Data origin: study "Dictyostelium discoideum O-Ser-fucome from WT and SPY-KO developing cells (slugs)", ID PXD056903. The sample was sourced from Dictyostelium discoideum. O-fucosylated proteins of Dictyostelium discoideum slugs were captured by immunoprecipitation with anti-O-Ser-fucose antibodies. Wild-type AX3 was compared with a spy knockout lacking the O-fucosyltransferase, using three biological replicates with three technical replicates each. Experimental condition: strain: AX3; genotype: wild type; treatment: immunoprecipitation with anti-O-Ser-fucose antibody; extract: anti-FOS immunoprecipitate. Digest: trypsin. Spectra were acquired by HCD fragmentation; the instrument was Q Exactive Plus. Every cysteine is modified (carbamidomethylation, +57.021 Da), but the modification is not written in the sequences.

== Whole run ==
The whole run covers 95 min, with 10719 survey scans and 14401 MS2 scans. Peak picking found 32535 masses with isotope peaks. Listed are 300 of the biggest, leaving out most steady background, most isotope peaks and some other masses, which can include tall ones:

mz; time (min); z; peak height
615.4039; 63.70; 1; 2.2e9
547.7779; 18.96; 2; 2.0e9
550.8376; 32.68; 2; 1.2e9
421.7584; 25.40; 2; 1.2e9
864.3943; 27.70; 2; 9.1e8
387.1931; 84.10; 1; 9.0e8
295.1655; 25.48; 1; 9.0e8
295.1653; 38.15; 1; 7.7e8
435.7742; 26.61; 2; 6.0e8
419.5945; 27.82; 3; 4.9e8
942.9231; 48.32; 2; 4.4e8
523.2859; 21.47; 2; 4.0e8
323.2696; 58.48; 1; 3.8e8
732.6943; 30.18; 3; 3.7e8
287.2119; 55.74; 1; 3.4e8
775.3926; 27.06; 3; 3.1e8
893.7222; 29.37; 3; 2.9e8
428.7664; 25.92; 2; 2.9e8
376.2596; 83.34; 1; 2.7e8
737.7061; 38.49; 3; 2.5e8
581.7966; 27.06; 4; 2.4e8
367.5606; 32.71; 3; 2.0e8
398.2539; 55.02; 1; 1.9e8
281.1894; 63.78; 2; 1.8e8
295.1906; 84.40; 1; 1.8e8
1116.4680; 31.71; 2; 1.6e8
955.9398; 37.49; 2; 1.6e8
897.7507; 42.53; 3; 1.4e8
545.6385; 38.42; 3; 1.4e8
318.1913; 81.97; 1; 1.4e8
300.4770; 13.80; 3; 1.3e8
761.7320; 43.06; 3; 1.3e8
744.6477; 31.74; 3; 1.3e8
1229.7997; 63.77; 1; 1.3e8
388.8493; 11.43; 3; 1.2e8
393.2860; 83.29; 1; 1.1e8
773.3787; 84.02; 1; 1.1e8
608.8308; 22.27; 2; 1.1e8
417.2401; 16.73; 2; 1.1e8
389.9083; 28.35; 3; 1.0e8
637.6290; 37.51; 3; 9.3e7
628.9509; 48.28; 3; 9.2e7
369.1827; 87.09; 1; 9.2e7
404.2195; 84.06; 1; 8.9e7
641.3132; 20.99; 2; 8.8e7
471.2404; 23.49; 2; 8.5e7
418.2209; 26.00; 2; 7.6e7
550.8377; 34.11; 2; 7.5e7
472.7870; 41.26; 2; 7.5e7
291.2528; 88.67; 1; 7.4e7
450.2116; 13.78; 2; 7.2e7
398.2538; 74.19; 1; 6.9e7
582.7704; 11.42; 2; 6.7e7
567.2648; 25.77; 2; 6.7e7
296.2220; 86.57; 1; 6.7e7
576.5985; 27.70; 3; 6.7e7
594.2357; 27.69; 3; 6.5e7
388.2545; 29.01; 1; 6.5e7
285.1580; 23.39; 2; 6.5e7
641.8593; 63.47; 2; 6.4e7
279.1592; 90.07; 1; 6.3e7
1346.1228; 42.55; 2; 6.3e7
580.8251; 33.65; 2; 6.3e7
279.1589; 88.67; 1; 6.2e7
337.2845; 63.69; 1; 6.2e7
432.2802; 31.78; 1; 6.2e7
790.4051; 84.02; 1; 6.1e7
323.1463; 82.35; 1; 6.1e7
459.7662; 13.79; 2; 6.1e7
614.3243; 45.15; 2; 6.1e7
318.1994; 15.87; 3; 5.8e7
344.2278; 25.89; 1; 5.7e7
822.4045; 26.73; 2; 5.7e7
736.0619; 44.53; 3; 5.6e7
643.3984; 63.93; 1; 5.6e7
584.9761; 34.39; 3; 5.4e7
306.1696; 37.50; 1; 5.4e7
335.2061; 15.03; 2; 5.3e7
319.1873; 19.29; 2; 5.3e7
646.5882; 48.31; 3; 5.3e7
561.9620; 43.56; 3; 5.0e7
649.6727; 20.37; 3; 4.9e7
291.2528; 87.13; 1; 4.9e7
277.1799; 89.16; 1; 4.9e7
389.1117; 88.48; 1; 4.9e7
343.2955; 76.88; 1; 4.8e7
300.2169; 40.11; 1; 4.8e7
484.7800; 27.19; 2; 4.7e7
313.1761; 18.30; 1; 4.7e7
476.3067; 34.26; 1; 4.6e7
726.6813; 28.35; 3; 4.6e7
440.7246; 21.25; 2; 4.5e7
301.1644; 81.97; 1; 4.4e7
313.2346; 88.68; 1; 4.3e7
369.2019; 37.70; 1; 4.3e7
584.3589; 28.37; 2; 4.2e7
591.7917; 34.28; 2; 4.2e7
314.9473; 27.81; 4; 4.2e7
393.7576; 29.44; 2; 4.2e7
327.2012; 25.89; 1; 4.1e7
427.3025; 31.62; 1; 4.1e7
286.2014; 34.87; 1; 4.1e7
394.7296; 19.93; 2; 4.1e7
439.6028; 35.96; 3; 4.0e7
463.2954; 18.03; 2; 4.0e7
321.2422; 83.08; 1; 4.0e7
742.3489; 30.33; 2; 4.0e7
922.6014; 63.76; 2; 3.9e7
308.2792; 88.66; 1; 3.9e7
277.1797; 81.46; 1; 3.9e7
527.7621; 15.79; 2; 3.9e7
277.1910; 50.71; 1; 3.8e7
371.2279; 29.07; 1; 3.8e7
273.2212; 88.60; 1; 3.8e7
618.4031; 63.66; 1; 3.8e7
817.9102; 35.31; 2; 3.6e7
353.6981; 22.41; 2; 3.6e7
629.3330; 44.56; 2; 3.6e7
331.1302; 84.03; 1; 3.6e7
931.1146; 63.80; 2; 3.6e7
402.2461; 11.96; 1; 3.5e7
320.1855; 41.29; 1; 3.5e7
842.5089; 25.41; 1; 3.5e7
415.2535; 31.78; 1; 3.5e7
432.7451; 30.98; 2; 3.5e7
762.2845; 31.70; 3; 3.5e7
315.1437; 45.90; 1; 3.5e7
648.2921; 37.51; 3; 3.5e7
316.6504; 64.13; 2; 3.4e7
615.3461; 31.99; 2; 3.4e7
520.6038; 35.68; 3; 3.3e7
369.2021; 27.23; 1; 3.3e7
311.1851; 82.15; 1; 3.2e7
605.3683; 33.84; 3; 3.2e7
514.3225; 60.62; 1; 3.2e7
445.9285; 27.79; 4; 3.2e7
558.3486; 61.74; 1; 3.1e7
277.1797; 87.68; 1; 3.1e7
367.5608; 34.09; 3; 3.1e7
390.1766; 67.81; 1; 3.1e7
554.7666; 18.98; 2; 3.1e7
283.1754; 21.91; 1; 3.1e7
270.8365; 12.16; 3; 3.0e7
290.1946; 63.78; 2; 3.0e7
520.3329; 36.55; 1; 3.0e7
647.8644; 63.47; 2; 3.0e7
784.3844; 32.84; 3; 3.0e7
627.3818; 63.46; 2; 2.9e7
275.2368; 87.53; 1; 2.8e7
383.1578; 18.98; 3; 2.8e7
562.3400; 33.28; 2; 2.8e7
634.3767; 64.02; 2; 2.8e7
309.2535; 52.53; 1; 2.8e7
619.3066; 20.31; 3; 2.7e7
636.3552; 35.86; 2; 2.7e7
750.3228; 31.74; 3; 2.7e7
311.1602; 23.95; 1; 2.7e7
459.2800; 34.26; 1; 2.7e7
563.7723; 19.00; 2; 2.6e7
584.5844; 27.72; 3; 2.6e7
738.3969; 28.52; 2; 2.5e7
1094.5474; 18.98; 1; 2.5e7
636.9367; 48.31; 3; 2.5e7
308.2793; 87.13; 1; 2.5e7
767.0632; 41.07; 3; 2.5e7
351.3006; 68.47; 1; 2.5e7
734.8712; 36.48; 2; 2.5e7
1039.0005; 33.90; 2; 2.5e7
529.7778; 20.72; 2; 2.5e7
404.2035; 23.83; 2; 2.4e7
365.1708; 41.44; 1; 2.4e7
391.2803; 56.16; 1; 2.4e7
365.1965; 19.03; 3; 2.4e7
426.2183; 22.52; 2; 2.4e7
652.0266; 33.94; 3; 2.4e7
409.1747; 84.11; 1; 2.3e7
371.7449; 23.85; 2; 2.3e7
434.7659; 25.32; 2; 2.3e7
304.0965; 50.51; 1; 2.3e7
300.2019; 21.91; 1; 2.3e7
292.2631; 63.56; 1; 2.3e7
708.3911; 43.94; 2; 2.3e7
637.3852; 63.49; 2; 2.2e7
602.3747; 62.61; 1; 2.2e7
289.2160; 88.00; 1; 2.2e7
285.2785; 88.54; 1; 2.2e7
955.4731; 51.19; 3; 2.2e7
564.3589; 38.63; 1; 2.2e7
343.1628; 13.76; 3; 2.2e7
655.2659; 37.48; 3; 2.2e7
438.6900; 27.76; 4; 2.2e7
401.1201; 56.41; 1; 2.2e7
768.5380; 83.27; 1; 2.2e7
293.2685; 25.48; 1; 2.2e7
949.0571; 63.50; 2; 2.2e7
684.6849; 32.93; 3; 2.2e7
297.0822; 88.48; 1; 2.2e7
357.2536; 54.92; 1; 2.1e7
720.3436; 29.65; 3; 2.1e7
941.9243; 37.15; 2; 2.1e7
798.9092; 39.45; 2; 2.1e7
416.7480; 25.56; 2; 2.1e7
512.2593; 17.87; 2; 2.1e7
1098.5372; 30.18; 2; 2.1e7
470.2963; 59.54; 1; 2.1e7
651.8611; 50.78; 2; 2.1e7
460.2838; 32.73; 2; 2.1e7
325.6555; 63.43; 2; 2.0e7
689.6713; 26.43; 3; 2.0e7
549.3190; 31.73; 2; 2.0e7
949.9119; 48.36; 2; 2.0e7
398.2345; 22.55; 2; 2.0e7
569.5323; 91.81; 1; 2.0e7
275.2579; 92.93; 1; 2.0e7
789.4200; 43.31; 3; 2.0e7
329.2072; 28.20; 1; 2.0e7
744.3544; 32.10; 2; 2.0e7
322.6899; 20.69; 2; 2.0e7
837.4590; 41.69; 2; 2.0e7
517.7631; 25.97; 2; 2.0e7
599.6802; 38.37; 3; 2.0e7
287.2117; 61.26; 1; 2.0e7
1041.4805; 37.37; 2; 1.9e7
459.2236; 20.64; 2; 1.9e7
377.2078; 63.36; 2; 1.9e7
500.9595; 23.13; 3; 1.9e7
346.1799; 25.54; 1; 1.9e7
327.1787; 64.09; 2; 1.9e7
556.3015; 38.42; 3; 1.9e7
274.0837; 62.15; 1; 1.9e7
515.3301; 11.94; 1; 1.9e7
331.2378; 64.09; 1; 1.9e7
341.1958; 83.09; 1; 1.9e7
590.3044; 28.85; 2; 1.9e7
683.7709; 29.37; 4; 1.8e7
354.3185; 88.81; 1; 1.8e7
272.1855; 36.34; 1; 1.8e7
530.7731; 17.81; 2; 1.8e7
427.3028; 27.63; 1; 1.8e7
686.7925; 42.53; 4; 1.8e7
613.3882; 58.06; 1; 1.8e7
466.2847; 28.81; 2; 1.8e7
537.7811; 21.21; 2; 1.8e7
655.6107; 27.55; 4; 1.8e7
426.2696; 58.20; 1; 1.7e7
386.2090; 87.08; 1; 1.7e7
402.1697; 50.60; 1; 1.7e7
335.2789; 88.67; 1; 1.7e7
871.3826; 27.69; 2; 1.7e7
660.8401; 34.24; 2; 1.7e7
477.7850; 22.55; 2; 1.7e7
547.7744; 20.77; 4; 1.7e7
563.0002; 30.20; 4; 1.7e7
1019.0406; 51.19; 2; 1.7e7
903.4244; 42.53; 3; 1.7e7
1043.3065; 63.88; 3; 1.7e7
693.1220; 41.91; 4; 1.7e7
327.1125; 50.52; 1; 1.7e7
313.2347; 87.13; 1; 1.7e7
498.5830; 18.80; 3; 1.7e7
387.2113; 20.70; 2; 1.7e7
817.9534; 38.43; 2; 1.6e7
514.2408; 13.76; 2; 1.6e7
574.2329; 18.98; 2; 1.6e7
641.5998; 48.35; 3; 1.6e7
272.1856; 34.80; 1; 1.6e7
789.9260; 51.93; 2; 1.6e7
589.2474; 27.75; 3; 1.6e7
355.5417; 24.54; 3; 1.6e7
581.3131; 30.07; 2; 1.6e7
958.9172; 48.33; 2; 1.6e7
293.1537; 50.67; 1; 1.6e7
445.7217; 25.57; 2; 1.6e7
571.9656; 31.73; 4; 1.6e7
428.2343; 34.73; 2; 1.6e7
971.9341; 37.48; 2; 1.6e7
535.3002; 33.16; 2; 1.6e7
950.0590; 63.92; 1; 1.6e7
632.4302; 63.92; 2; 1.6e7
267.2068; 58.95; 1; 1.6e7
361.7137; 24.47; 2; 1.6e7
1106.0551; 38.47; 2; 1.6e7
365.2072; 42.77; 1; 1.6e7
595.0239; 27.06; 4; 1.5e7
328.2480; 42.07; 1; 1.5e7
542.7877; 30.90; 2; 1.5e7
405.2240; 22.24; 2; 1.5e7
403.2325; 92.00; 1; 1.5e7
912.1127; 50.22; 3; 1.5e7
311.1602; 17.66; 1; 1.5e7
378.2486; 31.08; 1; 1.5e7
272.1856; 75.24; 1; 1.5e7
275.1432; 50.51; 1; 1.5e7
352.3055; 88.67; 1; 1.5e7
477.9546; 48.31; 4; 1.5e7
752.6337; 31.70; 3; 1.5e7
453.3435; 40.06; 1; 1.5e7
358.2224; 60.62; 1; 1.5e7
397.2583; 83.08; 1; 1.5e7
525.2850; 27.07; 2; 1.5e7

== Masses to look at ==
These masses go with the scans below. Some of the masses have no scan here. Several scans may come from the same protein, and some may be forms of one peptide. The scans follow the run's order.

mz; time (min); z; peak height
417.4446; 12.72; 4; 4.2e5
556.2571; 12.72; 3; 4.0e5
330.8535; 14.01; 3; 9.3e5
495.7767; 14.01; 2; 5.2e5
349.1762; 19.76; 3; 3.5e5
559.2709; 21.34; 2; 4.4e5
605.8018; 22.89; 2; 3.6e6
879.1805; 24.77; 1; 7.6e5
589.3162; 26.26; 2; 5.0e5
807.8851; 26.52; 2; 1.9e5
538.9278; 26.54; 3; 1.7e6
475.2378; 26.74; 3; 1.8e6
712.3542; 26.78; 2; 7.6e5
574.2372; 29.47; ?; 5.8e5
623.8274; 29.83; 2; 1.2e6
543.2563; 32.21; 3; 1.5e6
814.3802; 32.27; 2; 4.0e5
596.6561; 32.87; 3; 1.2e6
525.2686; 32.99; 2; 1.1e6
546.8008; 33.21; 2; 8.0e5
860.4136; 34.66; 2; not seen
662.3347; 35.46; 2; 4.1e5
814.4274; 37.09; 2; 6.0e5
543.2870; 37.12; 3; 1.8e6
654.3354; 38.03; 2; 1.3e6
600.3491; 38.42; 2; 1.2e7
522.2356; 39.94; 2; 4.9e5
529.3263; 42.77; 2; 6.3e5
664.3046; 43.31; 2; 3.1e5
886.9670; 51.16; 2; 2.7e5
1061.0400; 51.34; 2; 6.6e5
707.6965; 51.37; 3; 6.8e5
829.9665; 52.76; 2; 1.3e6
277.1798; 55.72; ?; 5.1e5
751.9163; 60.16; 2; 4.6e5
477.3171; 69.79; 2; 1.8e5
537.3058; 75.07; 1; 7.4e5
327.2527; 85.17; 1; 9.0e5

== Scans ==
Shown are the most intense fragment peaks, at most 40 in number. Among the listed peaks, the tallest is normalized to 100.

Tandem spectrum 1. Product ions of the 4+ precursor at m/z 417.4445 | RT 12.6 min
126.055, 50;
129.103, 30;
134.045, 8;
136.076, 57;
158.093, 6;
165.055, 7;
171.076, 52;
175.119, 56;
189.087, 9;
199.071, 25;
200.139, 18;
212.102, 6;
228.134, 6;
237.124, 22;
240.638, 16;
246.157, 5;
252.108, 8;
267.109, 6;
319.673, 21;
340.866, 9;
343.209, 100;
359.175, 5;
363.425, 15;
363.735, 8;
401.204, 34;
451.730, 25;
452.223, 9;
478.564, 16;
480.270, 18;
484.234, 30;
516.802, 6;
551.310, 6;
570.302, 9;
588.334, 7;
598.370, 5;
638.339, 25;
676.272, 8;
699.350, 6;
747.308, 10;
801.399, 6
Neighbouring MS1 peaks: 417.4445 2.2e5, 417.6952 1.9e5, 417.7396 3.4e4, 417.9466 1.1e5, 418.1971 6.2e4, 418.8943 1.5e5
Best match: ESPNHEATYSAHPAR (almost certain, 99%)
Annotated peaks: 343.209 y3; 136.076 immonium Y; 175.119 y1; 401.204 y7²⁺; 484.234 y13³⁺; 638.339 y6; 199.071 b2-H2O; 451.730 y8²⁺; 319.673 y6²⁺; 480.270 y4; 240.638 y4²⁺; 363.425 y13⁴⁺; 747.308 b7-H2O; 189.087 a2; 252.108 internal NH; 676.272 b6-H2O; 212.102 internal PN; 267.109 internal HE; 801.399 y7; 158.093 y1-NH3; 551.310 y5; 246.157 y2

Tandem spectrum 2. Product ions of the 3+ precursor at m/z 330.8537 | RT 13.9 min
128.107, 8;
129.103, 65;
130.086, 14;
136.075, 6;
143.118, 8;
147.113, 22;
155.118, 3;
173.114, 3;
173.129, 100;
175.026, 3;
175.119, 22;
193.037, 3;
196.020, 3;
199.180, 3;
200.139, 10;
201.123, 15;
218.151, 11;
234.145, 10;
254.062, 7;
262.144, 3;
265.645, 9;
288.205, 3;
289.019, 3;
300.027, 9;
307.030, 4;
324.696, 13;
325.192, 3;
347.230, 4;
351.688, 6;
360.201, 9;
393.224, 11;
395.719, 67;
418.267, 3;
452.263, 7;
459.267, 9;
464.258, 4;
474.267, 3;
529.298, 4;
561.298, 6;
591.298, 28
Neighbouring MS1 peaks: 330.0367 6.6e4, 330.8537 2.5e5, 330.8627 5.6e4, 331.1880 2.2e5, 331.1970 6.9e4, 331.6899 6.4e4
Best match: SIAKEDLSK (almost certain, 99%)
Annotated peaks: 173.129 a2; 395.719 y7²⁺; 129.103 y1-H2O; 591.298 y5; 147.113 y1; 201.123 b2; 130.086 y1-NH3; 200.139 internal AK; 234.145 y2; 360.201 y6²⁺; 452.263 y8²⁺; 351.688 y6-NH3²⁺; 529.298 b5; 347.230 y3

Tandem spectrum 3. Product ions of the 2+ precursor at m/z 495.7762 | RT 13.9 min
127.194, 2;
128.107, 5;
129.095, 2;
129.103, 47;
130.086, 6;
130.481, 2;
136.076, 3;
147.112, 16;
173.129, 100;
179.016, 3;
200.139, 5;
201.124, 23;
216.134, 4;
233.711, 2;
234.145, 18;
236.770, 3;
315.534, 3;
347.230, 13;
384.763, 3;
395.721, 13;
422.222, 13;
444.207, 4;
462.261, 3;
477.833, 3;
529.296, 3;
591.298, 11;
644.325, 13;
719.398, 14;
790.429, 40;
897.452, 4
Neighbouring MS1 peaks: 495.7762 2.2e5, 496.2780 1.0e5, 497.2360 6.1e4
The same neutral mass as scan 2, at another charge and at about the same time. Shared peaks include scan 2's b2, b5, y1, y2, y3, y5 and y7²⁺.
Best match: SIAKEDLSK (almost certain, 99%)
Annotated peaks: 173.129 a2; 129.103 y1-H2O; 790.429 y7; 201.124 b2; 234.145 y2; 147.112 y1; 719.398 y6; 395.721 y7²⁺; 347.230 y3; 644.325 b6; 591.298 y5; 130.086 y1-NH3; 200.139 internal AK; 216.134 y2-H2O; 444.207 internal AKED; 462.261 y4; 529.296 b5

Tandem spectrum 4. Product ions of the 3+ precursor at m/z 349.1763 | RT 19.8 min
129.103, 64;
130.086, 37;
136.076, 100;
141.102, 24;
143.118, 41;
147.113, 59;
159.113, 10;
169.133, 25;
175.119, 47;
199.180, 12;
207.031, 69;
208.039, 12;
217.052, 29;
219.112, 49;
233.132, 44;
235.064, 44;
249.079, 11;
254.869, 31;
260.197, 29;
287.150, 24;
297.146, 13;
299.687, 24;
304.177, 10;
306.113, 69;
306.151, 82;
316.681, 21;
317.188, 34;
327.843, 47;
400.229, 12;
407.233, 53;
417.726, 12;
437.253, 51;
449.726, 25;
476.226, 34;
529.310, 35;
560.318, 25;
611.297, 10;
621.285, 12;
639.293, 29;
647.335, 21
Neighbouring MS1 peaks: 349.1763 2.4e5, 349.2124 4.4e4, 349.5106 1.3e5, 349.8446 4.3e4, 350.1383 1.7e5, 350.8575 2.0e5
Best match: FRDGYM[Oxidation]IK (almost certain, 99%)
Annotated peaks: 136.076 immonium Y; 129.103 y1-H2O; 147.113 y1; 407.233 y3; 327.843 p-CH4SO³⁺; 130.086 y1-NH3; 476.226 b4; 639.293 b5; 260.197 y2; 449.726 y7²⁺; 287.150 b2-NH3; 417.726 y7-CH4SO²⁺; 611.297 a5; 304.177 b2

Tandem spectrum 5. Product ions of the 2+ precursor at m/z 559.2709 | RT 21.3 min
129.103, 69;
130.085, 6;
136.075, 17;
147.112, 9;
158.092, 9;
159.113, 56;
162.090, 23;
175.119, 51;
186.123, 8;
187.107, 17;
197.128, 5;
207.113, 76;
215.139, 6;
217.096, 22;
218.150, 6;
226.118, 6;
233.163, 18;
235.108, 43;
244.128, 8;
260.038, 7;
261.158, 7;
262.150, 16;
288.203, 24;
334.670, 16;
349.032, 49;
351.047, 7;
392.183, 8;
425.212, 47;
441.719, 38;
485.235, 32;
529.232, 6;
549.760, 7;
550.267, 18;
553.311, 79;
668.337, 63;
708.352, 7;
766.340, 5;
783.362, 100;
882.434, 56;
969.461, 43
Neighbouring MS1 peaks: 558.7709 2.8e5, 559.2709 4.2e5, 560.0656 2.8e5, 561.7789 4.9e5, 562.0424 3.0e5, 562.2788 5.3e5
Best match: FSVDDKYSR at M+1 (almost certain, 99%)
Annotated peaks: 783.362 y6; 553.311 y4; 207.113 a2; 668.337 y5; 882.434 y7; 159.113 internal SV-CO; 175.119 y1; 425.212 y3; 235.108 b2; 969.461 y8; 441.719 y7²⁺; 485.235 y8²⁺; 217.096 b2-H2O; 550.267 p-NH3²⁺; 187.107 internal SV; 136.075 immonium Y; 334.670 y5²⁺; 262.150 y2; 158.092 y1-NH3; 244.128 internal DK; 392.183 y6²⁺; 549.760 p-H2O²⁺; 766.340 y6-NH3

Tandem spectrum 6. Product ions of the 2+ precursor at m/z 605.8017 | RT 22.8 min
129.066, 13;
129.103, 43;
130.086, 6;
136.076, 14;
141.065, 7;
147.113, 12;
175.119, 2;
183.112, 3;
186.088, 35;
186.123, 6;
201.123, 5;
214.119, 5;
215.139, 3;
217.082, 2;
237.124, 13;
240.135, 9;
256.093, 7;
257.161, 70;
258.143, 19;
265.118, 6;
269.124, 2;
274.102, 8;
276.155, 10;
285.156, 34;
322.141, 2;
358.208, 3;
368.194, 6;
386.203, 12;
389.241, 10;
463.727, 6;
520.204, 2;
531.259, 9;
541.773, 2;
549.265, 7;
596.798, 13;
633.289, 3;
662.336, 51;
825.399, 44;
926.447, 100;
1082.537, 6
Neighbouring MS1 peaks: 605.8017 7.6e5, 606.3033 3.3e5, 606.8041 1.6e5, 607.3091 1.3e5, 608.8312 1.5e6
Best match: AGGVTYGSEIEK (almost certain, 99%)
Annotated peaks: 926.447 y8; 257.161 a4; 662.336 y6; 825.399 y7; 129.103 y1-H2O; 186.088 b3; 285.156 b4; 258.143 y2-H2O; 136.076 immonium Y; 596.798 p-H2O²⁺; 129.066 b2; 237.124 internal TY-CO; 147.113 y1; 386.203 b5; 276.155 y2; 389.241 y3; 531.259 b6-H2O; 274.102 internal GSE; 549.265 b6; 256.093 internal GSE-H2O; 368.194 b5-H2O; 130.086 y1-NH3; 265.118 internal TY; 463.727 y8²⁺; 1082.537 y10; 201.123 internal VT; 214.119 internal GGV; 358.208 a5; 183.112 internal VT-H2O; 322.141 internal TYG; 217.082 internal SE; 541.773 y10²⁺

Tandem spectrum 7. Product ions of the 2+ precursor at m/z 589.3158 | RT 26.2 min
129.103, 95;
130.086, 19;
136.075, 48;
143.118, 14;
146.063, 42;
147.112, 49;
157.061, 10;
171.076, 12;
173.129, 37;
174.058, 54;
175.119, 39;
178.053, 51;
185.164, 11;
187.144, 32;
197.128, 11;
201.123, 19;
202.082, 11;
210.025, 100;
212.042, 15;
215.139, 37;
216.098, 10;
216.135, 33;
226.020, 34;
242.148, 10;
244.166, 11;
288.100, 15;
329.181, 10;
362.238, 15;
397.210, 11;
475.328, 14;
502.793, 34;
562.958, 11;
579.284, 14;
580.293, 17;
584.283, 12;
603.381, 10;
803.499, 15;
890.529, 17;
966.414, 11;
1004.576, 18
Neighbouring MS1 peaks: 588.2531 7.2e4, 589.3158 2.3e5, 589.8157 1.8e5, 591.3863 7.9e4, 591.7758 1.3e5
Best match: [Acetyl]-MNSSLQISKK (almost certain, 99%)
Annotated peaks: 129.103 y1-H2O; 174.058 b1; 147.112 y1; 146.063 a1; 502.793 y9²⁺; 130.086 y1-NH3; 1004.576 y9; 890.529 y8; 362.238 y3; 803.499 y7; 288.100 b2; 475.328 y4; 329.181 internal SLQ; 603.381 y5

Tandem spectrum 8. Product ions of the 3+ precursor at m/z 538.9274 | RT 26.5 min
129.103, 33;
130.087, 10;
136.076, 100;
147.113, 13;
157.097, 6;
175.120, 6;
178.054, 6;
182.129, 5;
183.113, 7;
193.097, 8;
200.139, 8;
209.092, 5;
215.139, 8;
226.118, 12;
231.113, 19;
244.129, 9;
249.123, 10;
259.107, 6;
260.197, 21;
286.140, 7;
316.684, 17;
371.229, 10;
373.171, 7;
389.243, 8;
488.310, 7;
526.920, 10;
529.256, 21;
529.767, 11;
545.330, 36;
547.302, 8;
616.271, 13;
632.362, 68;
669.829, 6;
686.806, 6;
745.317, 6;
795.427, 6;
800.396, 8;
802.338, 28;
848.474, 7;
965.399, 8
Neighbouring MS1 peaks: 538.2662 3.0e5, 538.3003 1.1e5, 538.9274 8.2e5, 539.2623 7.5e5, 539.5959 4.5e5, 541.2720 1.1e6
Best match: EFNKDEGYSGVELK (almost certain, 99%)
Annotated peaks: 136.076 immonium Y; 632.362 y6; 545.330 y5; 129.103 y1-H2O; 802.338 b7-H2O; 260.197 y2; 316.684 y6²⁺; 616.271 b5-H2O; 147.113 y1; 130.087 y1-NH3; 371.229 y3-H2O; 249.123 a2; 244.129 internal KD; 389.243 y3; 965.399 b8-H2O; 373.171 internal KDE; 488.310 y4; 286.140 internal GVE; 669.829 y12²⁺; 795.427 y7; 745.317 b6-H2O; 259.107 b2-H2O; 157.097 internal GV

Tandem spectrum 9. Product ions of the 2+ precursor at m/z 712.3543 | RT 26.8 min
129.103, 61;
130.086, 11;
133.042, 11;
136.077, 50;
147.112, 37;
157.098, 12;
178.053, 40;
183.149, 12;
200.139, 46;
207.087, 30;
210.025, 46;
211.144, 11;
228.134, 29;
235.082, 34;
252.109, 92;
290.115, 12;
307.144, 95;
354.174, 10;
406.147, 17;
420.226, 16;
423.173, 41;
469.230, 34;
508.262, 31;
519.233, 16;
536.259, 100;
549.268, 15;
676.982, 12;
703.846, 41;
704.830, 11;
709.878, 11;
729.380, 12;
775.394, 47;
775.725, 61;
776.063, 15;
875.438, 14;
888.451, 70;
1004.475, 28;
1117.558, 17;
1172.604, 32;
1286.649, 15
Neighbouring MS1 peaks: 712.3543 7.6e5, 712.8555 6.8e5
Best match: HNGNIPLEEICK (almost certain, 99%)
Annotated peaks: 536.259 b5; 307.144 y2; 252.109 b2; 888.451 y7; 129.103 y1-H2O; 200.139 internal NI-CO; 423.173 b4; 703.846 p-NH3²⁺; 147.112 y1; 235.082 b2-NH3; 469.230 internal PLEE; 1172.604 y10; 508.262 a5; 228.134 internal NI; 1004.475 b9; 406.147 b4-NH3; 1117.558 b10; 519.233 b5-NH3; 420.226 y3; 549.268 y4; 1286.649 y11; 875.438 b8; 183.149 internal IP-CO; 729.380 b7-NH3; 290.115 y2-NH3; 211.144 internal IP; 130.086 y1-NH3; 133.042 immonium C(cam)

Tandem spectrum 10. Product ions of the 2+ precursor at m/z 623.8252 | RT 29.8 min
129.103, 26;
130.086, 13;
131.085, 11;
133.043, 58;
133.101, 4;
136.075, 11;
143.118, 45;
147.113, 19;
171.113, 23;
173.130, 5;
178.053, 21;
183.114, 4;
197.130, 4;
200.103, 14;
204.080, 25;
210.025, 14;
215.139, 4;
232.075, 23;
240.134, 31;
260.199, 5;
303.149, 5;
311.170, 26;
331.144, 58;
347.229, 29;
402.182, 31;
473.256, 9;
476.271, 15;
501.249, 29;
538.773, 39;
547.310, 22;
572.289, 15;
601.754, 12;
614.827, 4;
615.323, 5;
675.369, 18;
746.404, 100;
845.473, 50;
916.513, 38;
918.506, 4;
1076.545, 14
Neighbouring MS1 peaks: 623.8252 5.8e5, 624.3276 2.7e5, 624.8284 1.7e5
Best match: GLCAVAQAESLK (almost certain, 99%)
Annotated peaks: 746.404 y7; 331.144 b3; 133.043 immonium C(cam); 845.473 y8; 143.118 a2; 538.773 y10²⁺; 916.513 y9; 402.182 b4; 347.229 y3; 501.249 b5; 129.103 y1-H2O; 204.080 internal CA-CO; 171.113 b2; 232.075 internal CA; 547.310 y5; 147.113 y1; 675.369 y6; 476.271 y4; 572.289 b6; 1076.545 y10; 200.103 internal AQ; 130.086 y1-NH3; 473.256 a5; 303.149 a3; 260.199 y2; 615.323 p-H2O²⁺ M+1; 614.827 p-H2O²⁺

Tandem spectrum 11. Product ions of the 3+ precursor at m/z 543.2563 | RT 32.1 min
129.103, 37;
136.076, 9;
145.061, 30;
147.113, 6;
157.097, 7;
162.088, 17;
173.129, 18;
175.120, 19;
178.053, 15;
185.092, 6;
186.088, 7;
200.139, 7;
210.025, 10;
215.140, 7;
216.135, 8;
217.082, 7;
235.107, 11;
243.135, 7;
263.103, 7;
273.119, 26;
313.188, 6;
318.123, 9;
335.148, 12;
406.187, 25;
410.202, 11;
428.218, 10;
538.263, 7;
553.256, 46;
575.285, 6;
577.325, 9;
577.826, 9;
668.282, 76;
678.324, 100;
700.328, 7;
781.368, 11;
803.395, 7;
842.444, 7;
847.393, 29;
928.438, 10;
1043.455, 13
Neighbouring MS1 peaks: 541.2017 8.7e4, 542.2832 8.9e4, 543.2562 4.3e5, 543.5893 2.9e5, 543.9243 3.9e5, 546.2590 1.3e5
Best match: SGQPSKDFIDFACR (almost certain, 99%)
Annotated peaks: 678.324 y11²⁺; 668.282 y5; 553.256 y4; 145.061 b2; 847.393 b8; 273.119 b3; 406.187 y3; 175.120 y1; 1043.455 y8; 335.148 y2; 235.107 internal DF-CO; 781.368 y6; 928.438 y7; 428.218 internal PSKD; 318.123 y2-NH3; 216.135 internal SK; 186.088 internal GQ; 263.103 internal DF; 157.097 internal PS-CO; 700.328 b7; 538.263 b10²⁺; 313.188 internal PSK; 185.092 internal PS; 575.285 internal PSKDF

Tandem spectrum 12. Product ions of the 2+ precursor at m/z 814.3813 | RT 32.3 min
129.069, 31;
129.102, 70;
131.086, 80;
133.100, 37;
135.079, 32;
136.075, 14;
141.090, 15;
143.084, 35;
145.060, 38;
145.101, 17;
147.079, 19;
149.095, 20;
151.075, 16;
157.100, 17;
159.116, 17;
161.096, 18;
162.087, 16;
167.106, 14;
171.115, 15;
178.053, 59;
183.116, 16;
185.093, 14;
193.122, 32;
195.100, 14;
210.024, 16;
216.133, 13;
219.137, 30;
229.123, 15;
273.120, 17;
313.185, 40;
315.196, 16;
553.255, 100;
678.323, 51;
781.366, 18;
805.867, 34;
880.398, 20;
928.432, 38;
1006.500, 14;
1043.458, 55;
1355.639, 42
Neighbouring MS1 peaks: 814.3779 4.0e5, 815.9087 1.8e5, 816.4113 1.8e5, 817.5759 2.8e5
The same neutral mass as scan 11, at another charge and at about the same time. The peaks in common include scan 11's b2, b3, y4, y6, y7, y8 and y11²⁺.
Best match: SGQPSKDFIDFACR (highly likely, 90%)
Annotated peaks: 553.255 y4; 1043.458 y8; 678.323 y11²⁺; 1355.639 y11; 313.185 internal PSK; 928.432 y7; 145.060 b2; 805.867 p-NH3²⁺; 781.366 y6; 273.120 b3

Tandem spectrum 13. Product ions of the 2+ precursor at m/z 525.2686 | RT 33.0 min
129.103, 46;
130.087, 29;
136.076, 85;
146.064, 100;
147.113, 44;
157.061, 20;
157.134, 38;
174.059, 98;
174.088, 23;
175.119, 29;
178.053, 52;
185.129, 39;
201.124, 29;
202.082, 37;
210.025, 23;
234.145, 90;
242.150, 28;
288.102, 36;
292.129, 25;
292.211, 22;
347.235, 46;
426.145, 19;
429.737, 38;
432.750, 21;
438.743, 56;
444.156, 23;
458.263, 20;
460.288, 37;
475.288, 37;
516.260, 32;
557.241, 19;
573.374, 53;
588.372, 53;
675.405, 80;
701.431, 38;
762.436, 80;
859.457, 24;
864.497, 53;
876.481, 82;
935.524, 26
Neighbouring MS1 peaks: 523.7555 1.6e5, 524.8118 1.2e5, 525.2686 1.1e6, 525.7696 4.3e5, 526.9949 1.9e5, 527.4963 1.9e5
Against scan 7, this peptide measures about 128.09 Da lighter. The peaks in common include that scan's b1, b2 and y1. Shifted by that mass: scan 7's y3 to 234.145 (y2 here), y5 to 475.288 (y4 here), y7 to 675.405 (y6 here), y8 to 762.436 (y7 here), y9 to 876.481 (y8 here).
Best match: [Acetyl]-MNSSLQISK (almost certain, 99%)
Annotated peaks: 146.064 a1; 174.059 b1; 234.145 y2; 876.481 y8; 675.405 y6; 762.436 y7; 438.743 y8²⁺; 588.372 y5; 129.103 y1-H2O; 147.113 y1; 429.737 y8-H2O²⁺; 475.288 y4; 202.082 internal NS; 288.102 b2; 516.260 p-H2O²⁺; 201.124 internal SL; 130.087 y1-NH3; 242.150 internal LQ; 859.457 y8-NH3; 444.156 b4-H2O; 174.088 internal NS-CO; 458.263 y4-NH3; 557.241 b5-H2O

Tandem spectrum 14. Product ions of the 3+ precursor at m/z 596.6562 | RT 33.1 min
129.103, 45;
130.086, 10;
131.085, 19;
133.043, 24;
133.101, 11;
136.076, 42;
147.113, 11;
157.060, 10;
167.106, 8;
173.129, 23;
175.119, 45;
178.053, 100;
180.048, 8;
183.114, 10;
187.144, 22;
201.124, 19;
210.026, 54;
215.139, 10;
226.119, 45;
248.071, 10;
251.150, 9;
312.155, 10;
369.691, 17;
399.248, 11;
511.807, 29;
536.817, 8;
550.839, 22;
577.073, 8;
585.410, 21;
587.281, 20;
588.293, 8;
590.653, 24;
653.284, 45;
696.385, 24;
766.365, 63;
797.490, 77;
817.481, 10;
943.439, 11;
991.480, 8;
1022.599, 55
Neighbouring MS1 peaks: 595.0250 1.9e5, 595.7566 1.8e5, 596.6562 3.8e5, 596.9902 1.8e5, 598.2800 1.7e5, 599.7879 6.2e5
Best match: IHGACNIPQPDVVVIR (highly likely, 90%)
Annotated peaks: 797.490 y7; 766.365 b7; 1022.599 y9; 226.119 internal PQ; 175.119 y1; 653.284 b6; 511.807 y9²⁺; 696.385 y12-H2O²⁺; 590.653 p-H2O³⁺; 133.043 immonium C(cam); 585.410 y5; 399.248 y7²⁺; 312.155 internal PDV; 251.150 b2; 991.480 b9

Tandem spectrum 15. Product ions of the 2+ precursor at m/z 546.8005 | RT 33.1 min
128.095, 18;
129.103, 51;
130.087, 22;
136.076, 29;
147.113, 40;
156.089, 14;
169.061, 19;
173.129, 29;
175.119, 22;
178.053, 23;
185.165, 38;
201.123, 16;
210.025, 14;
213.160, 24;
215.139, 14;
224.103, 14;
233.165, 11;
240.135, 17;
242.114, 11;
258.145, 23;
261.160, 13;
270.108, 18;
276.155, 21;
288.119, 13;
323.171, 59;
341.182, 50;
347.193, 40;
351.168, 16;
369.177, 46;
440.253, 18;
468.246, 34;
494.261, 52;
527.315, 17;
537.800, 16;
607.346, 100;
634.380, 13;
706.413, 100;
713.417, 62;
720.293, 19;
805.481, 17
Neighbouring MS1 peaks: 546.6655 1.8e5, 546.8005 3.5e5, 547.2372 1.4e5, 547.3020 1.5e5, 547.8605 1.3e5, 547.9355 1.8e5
Best match: EGTVVLFAEK (almost certain, 99%)
Annotated peaks: 607.346 y5; 706.413 y6; 494.261 y4; 129.103 y1-H2O; 369.177 b4-H2O; 147.113 y1; 347.193 y3; 185.165 internal VL-CO; 468.246 b5-H2O; 173.129 internal TV-CO; 213.160 internal VL; 258.145 y2-H2O; 130.087 y1-NH3; 276.155 y2; 169.061 b2-H2O; 270.108 b3-H2O; 805.481 y7; 537.800 p-H2O²⁺; 201.123 internal TV; 261.160 internal LF; 288.119 b3; 233.165 internal LF-CO

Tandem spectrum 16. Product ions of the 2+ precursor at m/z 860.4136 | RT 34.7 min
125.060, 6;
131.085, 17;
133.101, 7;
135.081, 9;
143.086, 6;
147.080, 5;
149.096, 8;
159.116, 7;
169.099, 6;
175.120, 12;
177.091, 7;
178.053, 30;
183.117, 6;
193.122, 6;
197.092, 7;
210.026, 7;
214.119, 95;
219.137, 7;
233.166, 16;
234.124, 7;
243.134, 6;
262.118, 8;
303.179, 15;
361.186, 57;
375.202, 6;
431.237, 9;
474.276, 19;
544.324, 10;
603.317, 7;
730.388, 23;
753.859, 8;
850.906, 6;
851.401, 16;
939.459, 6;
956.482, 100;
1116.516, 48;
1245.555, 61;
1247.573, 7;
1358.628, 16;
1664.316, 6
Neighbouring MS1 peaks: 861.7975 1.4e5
Best match: VNFIECPEGEIQQR at M+1 (almost certain, 99%)
Annotated peaks: 956.482 y8; 214.119 b2; 1245.555 y10; 361.186 b3; 1116.516 y9; 730.388 y6; 474.276 b4; 1358.628 y11; 851.401 p-NH3²⁺; 303.179 y2; 175.120 y1; 544.324 y4; 431.237 y3; 262.118 internal NF; 603.317 b5; 234.124 internal NF-CO; 197.092 b2-NH3; 850.906 p-H2O²⁺; 375.202 internal NFI; 243.134 internal IE; 939.459 y8-NH3

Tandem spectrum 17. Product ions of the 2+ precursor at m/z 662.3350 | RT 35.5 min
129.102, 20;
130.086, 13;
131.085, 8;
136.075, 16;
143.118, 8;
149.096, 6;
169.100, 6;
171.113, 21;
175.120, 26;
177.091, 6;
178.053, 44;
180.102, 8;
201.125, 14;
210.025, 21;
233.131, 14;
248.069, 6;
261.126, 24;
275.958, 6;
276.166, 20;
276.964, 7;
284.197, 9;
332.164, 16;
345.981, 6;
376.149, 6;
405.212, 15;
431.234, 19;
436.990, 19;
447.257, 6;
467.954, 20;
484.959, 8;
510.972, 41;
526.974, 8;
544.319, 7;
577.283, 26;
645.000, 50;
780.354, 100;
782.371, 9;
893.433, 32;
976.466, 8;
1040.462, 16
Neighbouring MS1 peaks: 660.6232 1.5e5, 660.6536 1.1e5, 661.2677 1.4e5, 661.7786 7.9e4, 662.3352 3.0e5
Best match: VAIM[Oxidation]LPYDETR (almost certain, 99%)
Annotated peaks: 780.354 y6; 893.433 y7; 577.283 y9²⁺; 175.120 y1; 261.126 internal IM[Oxidation]; 171.113 b2; 276.166 y2; 431.234 b4; 1040.462 y8; 136.075 immonium Y; 332.164 internal AIM[Oxidation]; 405.212 y3; 233.131 internal IM[Oxidation]-CO; 284.197 b3; 143.118 a2; 544.319 b5; 376.149 internal PYD

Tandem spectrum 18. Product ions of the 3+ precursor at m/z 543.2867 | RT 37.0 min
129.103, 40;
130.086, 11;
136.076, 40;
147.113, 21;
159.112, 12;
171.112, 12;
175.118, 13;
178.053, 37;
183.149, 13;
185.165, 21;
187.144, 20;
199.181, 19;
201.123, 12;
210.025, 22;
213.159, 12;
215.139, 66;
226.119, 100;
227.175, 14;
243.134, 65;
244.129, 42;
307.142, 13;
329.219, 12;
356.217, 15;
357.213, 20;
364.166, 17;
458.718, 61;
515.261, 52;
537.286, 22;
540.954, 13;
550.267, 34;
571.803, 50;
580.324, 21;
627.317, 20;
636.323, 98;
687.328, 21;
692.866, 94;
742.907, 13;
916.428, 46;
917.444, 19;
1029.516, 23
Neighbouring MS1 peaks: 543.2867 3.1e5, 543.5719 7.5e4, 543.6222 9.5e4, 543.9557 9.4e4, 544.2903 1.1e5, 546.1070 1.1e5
Best match: GSVLEILGTAHSVGCK (almost certain, 99%)
Annotated peaks: 226.119 b3-H2O; 636.323 y12²⁺; 692.866 y13²⁺; 215.139 internal LE-CO; 243.134 internal LE; 458.718 y9²⁺; 515.261 y10²⁺; 571.803 y11²⁺; 916.428 y9; 244.129 b3; 129.103 y1-H2O; 550.267 y5; 1029.516 y10; 537.286 p-H2O³⁺; 147.113 y1; 687.328 y6; 185.165 internal VL-CO; 627.317 y12-H2O²⁺; 357.213 b4; 199.181 internal IL-CO; 364.166 y3; 356.217 internal LEI; 227.175 internal IL; 307.142 y2; 171.112 internal LG; 213.159 internal VL; 329.219 a4; 130.086 y1-NH3

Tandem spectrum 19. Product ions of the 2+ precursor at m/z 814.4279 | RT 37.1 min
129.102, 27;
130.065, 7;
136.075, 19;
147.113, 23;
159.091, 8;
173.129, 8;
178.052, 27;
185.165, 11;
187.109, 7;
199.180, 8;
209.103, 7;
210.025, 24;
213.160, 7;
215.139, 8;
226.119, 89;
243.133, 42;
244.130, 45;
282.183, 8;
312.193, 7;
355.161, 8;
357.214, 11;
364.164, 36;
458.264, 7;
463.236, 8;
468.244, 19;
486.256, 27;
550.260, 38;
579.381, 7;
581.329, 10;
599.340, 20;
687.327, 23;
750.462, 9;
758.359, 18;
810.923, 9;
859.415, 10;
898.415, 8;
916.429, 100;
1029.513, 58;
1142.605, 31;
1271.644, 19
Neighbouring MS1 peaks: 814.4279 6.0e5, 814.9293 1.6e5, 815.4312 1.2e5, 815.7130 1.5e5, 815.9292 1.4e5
The same neutral mass as scan 18, at another charge and at about the same time. The peaks in common include scan 18's b3, b4, y1, y3, y5, y6, y9 and y10.
Best match: GSVLEILGTAHSVGCK (almost certain, 99%)
Annotated peaks: 916.429 y9; 226.119 b3-H2O; 1029.513 y10; 244.130 b3; 243.133 internal LE; 550.260 y5; 364.164 y3; 1142.605 y11; 129.102 y1-H2O; 486.256 b5; 147.113 y1; 687.327 y6; 599.340 b6; 1271.644 y12; 468.244 b5-H2O; 758.359 y7; 185.165 internal VL-CO; 357.214 b4; 581.329 b6-H2O; 859.415 y8; 463.236 y4; 215.139 internal LE-CO; 898.415 y9-H2O; 213.160 internal VL; 458.264 a5; 209.103 internal AH; 187.109 internal SV

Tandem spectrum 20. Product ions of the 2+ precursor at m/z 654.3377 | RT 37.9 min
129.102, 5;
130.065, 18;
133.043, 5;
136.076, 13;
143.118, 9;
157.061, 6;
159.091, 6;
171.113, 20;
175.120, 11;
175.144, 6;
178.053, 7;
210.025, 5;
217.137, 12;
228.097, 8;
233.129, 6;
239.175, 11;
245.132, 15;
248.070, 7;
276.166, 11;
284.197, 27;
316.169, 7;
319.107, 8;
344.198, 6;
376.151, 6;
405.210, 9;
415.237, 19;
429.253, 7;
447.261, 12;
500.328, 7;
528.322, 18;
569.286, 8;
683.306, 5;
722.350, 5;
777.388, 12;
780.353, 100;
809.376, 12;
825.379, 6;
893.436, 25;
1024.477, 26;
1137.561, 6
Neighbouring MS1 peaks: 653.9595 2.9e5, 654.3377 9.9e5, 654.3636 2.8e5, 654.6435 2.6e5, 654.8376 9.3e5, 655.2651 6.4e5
Relative to scan 17, this peptide measures about 15.99 Da lighter. Shared peaks include that scan's b2, b3, y1, y2, y3, y6 and y7. Shifted by that mass, divided by the ion's charge: scan 17's b4 to 415.237, b5 to 528.322, y8 to 1024.477, y9²⁺ to 569.286.
Best match: VAIMLPYDETR (almost certain, 99%)
Annotated peaks: 780.353 y6; 284.197 b3; 1024.477 y8; 893.436 y7; 171.113 b2; 415.237 b4; 528.322 b5; 245.132 internal IM; 136.076 immonium Y; 217.137 internal IM-CO; 276.166 y2; 175.120 y1; 405.210 y3; 143.118 a2; 569.286 y9²⁺; 429.253 internal AIML; 500.328 a5; 316.169 internal AIM; 376.151 internal PYD; 1137.561 y9; 683.306 y5

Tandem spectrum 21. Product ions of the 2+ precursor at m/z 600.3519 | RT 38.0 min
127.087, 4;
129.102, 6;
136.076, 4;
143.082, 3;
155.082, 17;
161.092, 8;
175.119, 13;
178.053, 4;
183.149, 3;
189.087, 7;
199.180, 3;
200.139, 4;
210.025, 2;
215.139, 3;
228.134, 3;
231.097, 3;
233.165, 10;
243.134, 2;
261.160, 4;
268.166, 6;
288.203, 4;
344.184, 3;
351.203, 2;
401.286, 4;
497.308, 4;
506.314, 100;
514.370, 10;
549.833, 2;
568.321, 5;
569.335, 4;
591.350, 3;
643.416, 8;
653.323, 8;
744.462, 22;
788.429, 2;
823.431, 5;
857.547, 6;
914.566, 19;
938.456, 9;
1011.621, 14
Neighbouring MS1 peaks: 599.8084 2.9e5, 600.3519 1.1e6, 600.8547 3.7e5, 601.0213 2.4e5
Best match: TSPGLTEIIIR (almost certain, 99%)
Annotated peaks: 506.314 y9²⁺; 744.462 y6; 914.566 y8; 155.082 internal PG; 1011.621 y9; 175.119 y1; 514.370 y4; 643.416 y5; 161.092 a2; 189.087 b2; 857.547 y7; 268.166 internal PGL; 497.308 y9-H2O²⁺; 127.087 internal PG-CO; 401.286 y3; 288.203 y2; 215.139 internal LT; 344.184 internal LTE; 591.350 p-H2O²⁺; 231.097 internal TE; 243.134 internal EI; 549.833 y10²⁺

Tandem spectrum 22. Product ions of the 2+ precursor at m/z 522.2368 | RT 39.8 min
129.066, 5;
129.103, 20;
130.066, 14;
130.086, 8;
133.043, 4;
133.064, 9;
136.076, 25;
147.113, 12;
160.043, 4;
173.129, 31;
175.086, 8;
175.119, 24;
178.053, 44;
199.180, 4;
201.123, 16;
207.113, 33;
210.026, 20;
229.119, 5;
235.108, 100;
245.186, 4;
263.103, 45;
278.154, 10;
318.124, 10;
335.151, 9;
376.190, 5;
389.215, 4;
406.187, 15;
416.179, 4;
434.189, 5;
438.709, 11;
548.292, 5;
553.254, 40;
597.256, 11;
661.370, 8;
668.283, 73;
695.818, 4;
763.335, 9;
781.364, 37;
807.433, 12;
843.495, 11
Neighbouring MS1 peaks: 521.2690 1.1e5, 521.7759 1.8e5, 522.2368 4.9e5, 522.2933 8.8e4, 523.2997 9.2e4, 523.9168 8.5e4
Against scan 11, the neutral mass is about 584.29 Da lighter. Shared peaks include that scan's y1, y2, y3, y4, y5 and y6. Moved by the same mass: that scan's b8 to 263.103 (b2 here).
Best match: DFIDFACR (almost certain, 99%)
Annotated peaks: 235.108 a2; 668.283 y5; 263.103 b2; 553.254 y4; 781.364 y6; 175.119 y1; 201.123 internal ID-CO; 406.187 y3; 318.124 y2-NH3; 335.151 y2; 376.190 b3; 229.119 internal ID; 133.043 immonium C(cam)

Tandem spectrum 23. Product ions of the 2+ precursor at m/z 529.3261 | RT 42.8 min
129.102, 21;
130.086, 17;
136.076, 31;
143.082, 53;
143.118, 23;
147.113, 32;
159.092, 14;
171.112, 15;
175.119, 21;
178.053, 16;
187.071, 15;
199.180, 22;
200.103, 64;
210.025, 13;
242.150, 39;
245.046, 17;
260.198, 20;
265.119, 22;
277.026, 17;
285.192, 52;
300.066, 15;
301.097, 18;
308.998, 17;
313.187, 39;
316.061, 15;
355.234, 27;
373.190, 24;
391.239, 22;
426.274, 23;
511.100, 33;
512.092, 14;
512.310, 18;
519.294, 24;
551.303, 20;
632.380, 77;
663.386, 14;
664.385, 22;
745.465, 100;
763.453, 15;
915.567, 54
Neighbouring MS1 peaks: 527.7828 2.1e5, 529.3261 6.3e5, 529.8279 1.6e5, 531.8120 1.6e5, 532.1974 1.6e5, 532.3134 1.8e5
Best match: AAGLILQMIK (almost certain, 99%)
Annotated peaks: 745.465 y6; 632.380 y5; 200.103 b3; 915.567 y8; 143.082 b2; 285.192 a4; 313.187 b4; 242.150 internal LQ; 147.113 y1; 355.234 internal ILQ; 373.190 internal LQM; 519.294 y4; 143.118 internal GL-CO; 426.274 b5; 391.239 y3; 129.102 y1-H2O; 260.198 y2; 130.086 y1-NH3; 171.112 internal GL

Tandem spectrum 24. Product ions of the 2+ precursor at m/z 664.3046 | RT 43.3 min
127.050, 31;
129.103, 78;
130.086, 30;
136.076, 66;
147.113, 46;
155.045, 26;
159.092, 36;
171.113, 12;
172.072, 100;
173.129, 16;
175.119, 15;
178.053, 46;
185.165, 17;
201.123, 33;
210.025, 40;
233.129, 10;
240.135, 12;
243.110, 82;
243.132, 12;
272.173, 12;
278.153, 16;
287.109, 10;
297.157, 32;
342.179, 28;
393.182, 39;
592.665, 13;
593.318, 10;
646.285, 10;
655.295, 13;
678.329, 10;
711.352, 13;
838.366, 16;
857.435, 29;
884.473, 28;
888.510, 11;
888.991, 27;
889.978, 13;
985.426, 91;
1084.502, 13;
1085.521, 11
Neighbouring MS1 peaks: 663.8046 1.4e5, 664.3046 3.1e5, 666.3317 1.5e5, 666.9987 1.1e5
Best match: none found

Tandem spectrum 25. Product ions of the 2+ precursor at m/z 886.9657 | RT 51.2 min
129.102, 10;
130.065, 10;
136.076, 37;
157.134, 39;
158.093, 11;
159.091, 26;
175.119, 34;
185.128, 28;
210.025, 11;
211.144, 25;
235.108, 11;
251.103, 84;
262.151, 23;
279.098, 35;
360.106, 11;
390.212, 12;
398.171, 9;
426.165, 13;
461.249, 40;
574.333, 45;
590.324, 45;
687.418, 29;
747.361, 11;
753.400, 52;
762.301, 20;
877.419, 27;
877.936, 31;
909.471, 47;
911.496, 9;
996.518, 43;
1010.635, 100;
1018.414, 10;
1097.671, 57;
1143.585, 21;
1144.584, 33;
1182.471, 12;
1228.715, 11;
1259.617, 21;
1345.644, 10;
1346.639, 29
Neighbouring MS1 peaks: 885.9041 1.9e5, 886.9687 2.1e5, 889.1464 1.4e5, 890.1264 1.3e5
Best match: ALEDDMSPILIIATNR at M+1 (almost certain, 99%)
Annotated peaks: 1010.635 y9; 1097.671 y10; 574.333 y5; 461.249 y4; 157.134 a2; 175.119 y1; 687.418 y6; 185.128 b2; 211.144 internal PI; 762.301 b7; 390.212 y3; 360.106 internal EDD; 1228.715 y11; 158.093 y1-NH3

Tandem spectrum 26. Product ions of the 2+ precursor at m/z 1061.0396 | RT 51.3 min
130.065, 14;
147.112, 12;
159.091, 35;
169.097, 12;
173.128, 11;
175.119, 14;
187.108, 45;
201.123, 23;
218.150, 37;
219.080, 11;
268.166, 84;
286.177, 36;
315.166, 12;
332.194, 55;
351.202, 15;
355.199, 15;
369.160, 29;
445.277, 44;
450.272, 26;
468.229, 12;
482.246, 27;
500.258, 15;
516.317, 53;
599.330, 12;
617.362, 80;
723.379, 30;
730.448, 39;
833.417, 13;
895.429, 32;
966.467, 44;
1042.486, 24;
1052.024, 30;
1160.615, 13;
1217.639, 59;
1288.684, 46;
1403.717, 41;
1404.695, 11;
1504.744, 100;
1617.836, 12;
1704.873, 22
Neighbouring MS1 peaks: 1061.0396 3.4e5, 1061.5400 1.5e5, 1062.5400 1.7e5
Best match: VSVMSITDAGDSDILTALNAK (almost certain, 99%)
Annotated peaks: 1504.744 b15; 268.166 b3-H2O; 617.362 y6; 1217.639 y12; 332.194 y3; 516.317 y5; 1288.684 y13; 187.108 b2; 445.277 y4; 1403.717 y14; 730.448 y7; 218.150 y2; 286.177 b3; 1052.024 p-H2O²⁺; 201.123 y2-NH3; 1704.873 y17; 833.417 b8; 1160.615 y11; 1617.836 y16; 599.330 b6-H2O; 169.097 b2-H2O; 147.112 y1; 315.166 y3-NH3; 219.080 internal MS

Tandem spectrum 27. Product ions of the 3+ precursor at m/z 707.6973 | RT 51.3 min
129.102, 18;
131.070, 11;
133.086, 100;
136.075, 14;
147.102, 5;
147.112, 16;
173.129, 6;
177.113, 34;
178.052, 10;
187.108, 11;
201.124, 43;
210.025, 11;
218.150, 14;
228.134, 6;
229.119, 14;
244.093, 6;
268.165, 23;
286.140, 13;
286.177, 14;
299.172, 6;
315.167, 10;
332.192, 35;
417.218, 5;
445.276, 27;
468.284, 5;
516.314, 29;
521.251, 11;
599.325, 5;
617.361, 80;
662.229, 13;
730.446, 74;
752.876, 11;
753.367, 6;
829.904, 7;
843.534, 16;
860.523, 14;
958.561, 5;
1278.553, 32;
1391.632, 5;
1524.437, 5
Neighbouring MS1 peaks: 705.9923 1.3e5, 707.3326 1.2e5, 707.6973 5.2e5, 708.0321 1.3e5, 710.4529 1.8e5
The same neutral mass as scan 26, in a different charge state and at about the same time. Recurring here: scan 26's b3, y1, y2, y3, y4, y5, y6 and y7.
Best match: VSVMSITDAGDSDILTALNAK (almost certain, 99%)
Annotated peaks: 617.361 y6; 730.446 y7; 201.124 y2-NH3; 332.192 y3; 1278.553 b13; 516.314 y5; 445.276 y4; 268.165 b3-H2O; 129.102 y1-H2O; 843.534 y8; 147.112 y1; 286.177 b3; 218.150 y2; 229.119 internal DI; 752.876 y15²⁺; 187.108 b2; 315.167 y3-NH3; 299.172 internal ALN; 228.134 internal LN; 244.093 internal DAG; 958.561 y9; 599.325 b6-H2O; 1391.632 b14; 417.218 b4

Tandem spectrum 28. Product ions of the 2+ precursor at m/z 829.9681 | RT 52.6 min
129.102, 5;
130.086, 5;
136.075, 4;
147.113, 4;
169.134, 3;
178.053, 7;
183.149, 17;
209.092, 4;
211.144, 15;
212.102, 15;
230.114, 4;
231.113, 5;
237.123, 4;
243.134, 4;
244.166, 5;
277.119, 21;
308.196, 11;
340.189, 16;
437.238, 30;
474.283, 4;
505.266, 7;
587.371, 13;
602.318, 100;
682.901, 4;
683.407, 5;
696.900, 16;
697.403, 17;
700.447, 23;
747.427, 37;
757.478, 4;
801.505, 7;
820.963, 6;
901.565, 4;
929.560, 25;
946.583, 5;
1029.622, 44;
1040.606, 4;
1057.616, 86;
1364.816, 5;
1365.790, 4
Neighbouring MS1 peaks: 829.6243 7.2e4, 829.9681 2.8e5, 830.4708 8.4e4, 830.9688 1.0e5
Best match: RFGLLLTQQPPLEF (almost certain, 99%)
Annotated peaks: 602.318 y5; 1057.616 b9; 1029.622 a9; 747.427 b13²⁺; 437.238 internal PPLE; 929.560 b8; 700.447 b6; 277.119 y2-H2O; 183.149 internal PL-CO; 340.189 internal PLE; 212.102 internal TQ-H2O; 211.144 internal PL; 587.371 b5; 308.196 internal PPL; 505.266 y4; 801.505 b7; 820.963 p-H2O²⁺; 1364.816 b12; 683.407 b12²⁺ M+1; 901.565 a8; 682.901 b12²⁺; 243.134 internal LE; 474.283 b4; 1040.606 b9-NH3; 230.114 internal TQ

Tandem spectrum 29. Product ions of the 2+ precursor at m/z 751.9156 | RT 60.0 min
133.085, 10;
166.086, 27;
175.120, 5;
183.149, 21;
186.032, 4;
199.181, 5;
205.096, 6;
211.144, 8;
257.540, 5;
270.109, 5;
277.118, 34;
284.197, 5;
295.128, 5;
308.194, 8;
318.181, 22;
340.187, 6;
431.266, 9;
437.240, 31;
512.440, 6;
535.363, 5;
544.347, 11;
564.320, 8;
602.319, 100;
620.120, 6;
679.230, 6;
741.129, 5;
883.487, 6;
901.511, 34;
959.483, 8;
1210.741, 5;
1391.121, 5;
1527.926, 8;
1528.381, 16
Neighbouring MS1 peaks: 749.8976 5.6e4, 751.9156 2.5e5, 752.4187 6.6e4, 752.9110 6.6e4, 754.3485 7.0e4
Against scan 28, this peptide measures about 156.11 Da lighter. Shared peaks include scan 28's y5. Moved by the same mass: scan 28's b4 to 318.181 (b3 here), b5 to 431.266 (b4 here), b6 to 544.347 (b5 here), b9 to 901.511 (b8 here).
Best match: FGLLLTQQPPLEF (almost certain, 99%)
Annotated peaks: 602.319 y5; 277.118 y2-H2O; 901.511 b8; 437.240 internal PPLE; 166.086 y1; 318.181 b3; 183.149 internal PL-CO; 544.347 b5; 431.266 b4; 959.483 y8; 308.194 internal PPL; 211.144 internal PL; 340.187 internal PLE; 205.096 b2; 295.128 y2; 284.197 internal GLL

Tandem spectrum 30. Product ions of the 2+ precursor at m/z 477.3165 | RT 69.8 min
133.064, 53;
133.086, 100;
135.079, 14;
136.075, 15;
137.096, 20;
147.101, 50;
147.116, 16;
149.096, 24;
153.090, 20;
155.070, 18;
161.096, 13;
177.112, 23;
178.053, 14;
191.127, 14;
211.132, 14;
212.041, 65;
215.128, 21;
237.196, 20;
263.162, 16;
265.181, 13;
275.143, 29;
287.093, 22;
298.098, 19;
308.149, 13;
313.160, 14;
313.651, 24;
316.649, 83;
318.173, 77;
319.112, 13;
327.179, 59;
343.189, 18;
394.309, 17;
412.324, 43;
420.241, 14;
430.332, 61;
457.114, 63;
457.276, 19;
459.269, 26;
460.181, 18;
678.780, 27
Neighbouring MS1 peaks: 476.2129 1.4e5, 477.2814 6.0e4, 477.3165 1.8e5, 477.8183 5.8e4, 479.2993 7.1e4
Best match: no peptide assigned

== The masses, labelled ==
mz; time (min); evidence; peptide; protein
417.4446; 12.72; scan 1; ESPNHEATYSAHPAR; nop10
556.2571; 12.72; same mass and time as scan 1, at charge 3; ESPNHEATYSAHPAR; nop10
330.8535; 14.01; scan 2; SIAKEDLSK; Uncharacterized protein (Q54H66)
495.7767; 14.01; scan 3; SIAKEDLSK; Uncharacterized protein (Q54H66)
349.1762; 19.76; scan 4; FRDGYM[Oxidation]IK; rps3
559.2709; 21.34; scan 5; FSVDDKYSR at M+1; nop10
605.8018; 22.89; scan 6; AGGVTYGSEIEK; Uncharacterized protein (Q54H66)
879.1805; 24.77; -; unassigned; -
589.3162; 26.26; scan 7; [Acetyl]-MNSSLQISKK; rps3
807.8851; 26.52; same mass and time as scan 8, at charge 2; EFNKDEGYSGVELK; rps3
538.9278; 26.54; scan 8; EFNKDEGYSGVELK; rps3
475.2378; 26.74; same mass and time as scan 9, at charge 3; HNGNIPLEEICK; rpl12
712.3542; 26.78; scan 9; HNGNIPLEEICK; rpl12
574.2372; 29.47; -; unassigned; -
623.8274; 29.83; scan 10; GLCAVAQAESLK; rps3
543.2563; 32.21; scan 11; SGQPSKDFIDFACR; rps3
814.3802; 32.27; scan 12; SGQPSKDFIDFACR; rps3
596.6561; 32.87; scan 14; IHGACNIPQPDVVVIR; rps3
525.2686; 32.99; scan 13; [Acetyl]-MNSSLQISK; rps3
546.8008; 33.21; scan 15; EGTVVLFAEK; rps3
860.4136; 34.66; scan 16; VNFIECPEGEIQQR at M+1; rvb2
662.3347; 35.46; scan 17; VAIM[Oxidation]LPYDETR; rps3
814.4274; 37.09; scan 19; GSVLEILGTAHSVGCK; rpl12
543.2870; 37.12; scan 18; GSVLEILGTAHSVGCK; rpl12
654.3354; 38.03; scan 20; VAIMLPYDETR; rps3
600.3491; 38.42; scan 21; TSPGLTEIIIR; rps3
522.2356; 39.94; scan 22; DFIDFACR; rps3
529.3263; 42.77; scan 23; AAGLILQMIK; rvb2
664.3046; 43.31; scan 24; unassigned; -
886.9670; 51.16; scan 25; ALEDDMSPILIIATNR at M+1; rvb2
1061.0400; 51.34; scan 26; VSVMSITDAGDSDILTALNAK; rpl30
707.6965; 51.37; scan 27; VSVMSITDAGDSDILTALNAK; rpl30
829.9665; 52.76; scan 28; RFGLLLTQQPPLEF; nop10
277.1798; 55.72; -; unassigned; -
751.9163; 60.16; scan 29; FGLLLTQQPPLEF; nop10
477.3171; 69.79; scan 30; unassigned; -
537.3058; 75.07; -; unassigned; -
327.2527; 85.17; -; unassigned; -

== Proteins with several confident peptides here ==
- Scans 1, 5, 28 and 29: 4 peptides of H/ACA ribonucleoprotein complex subunit 3 (nop10, Q54J26). These scans cover residues 20-43 and 51-64 of its 64 residues.
- Scans 2, 3 and 6: 2 peptides of Uncharacterized protein (DDB_G0289679, Q54H66). These scans cover residues 33-41 and 70-81 of its 95 residues.
- Scans 4, 7, 8, 10, 11, 12, 13, 14, 15, 17, 20, 21 and 22: 11 peptides of Small ribosomal subunit protein uS3 (rps3, P90526). These scans cover residues 1-10, 30-54, 84-93, 98-109, 155-176, 189-199 and 201-216 of its 218 residues.
- Scans 9, 18 and 19: 2 peptides of Large ribosomal subunit protein uL11 (rpl12, Q54J50). These scans cover residues 100-111 and 127-142 of its 166 residues.
- Scans 16, 23 and 25: 3 peptides of RuvB-like helicase 2 (rvb2, Q54UW5). These scans cover residues 51-60, 218-231 and 311-326 of its 469 residues.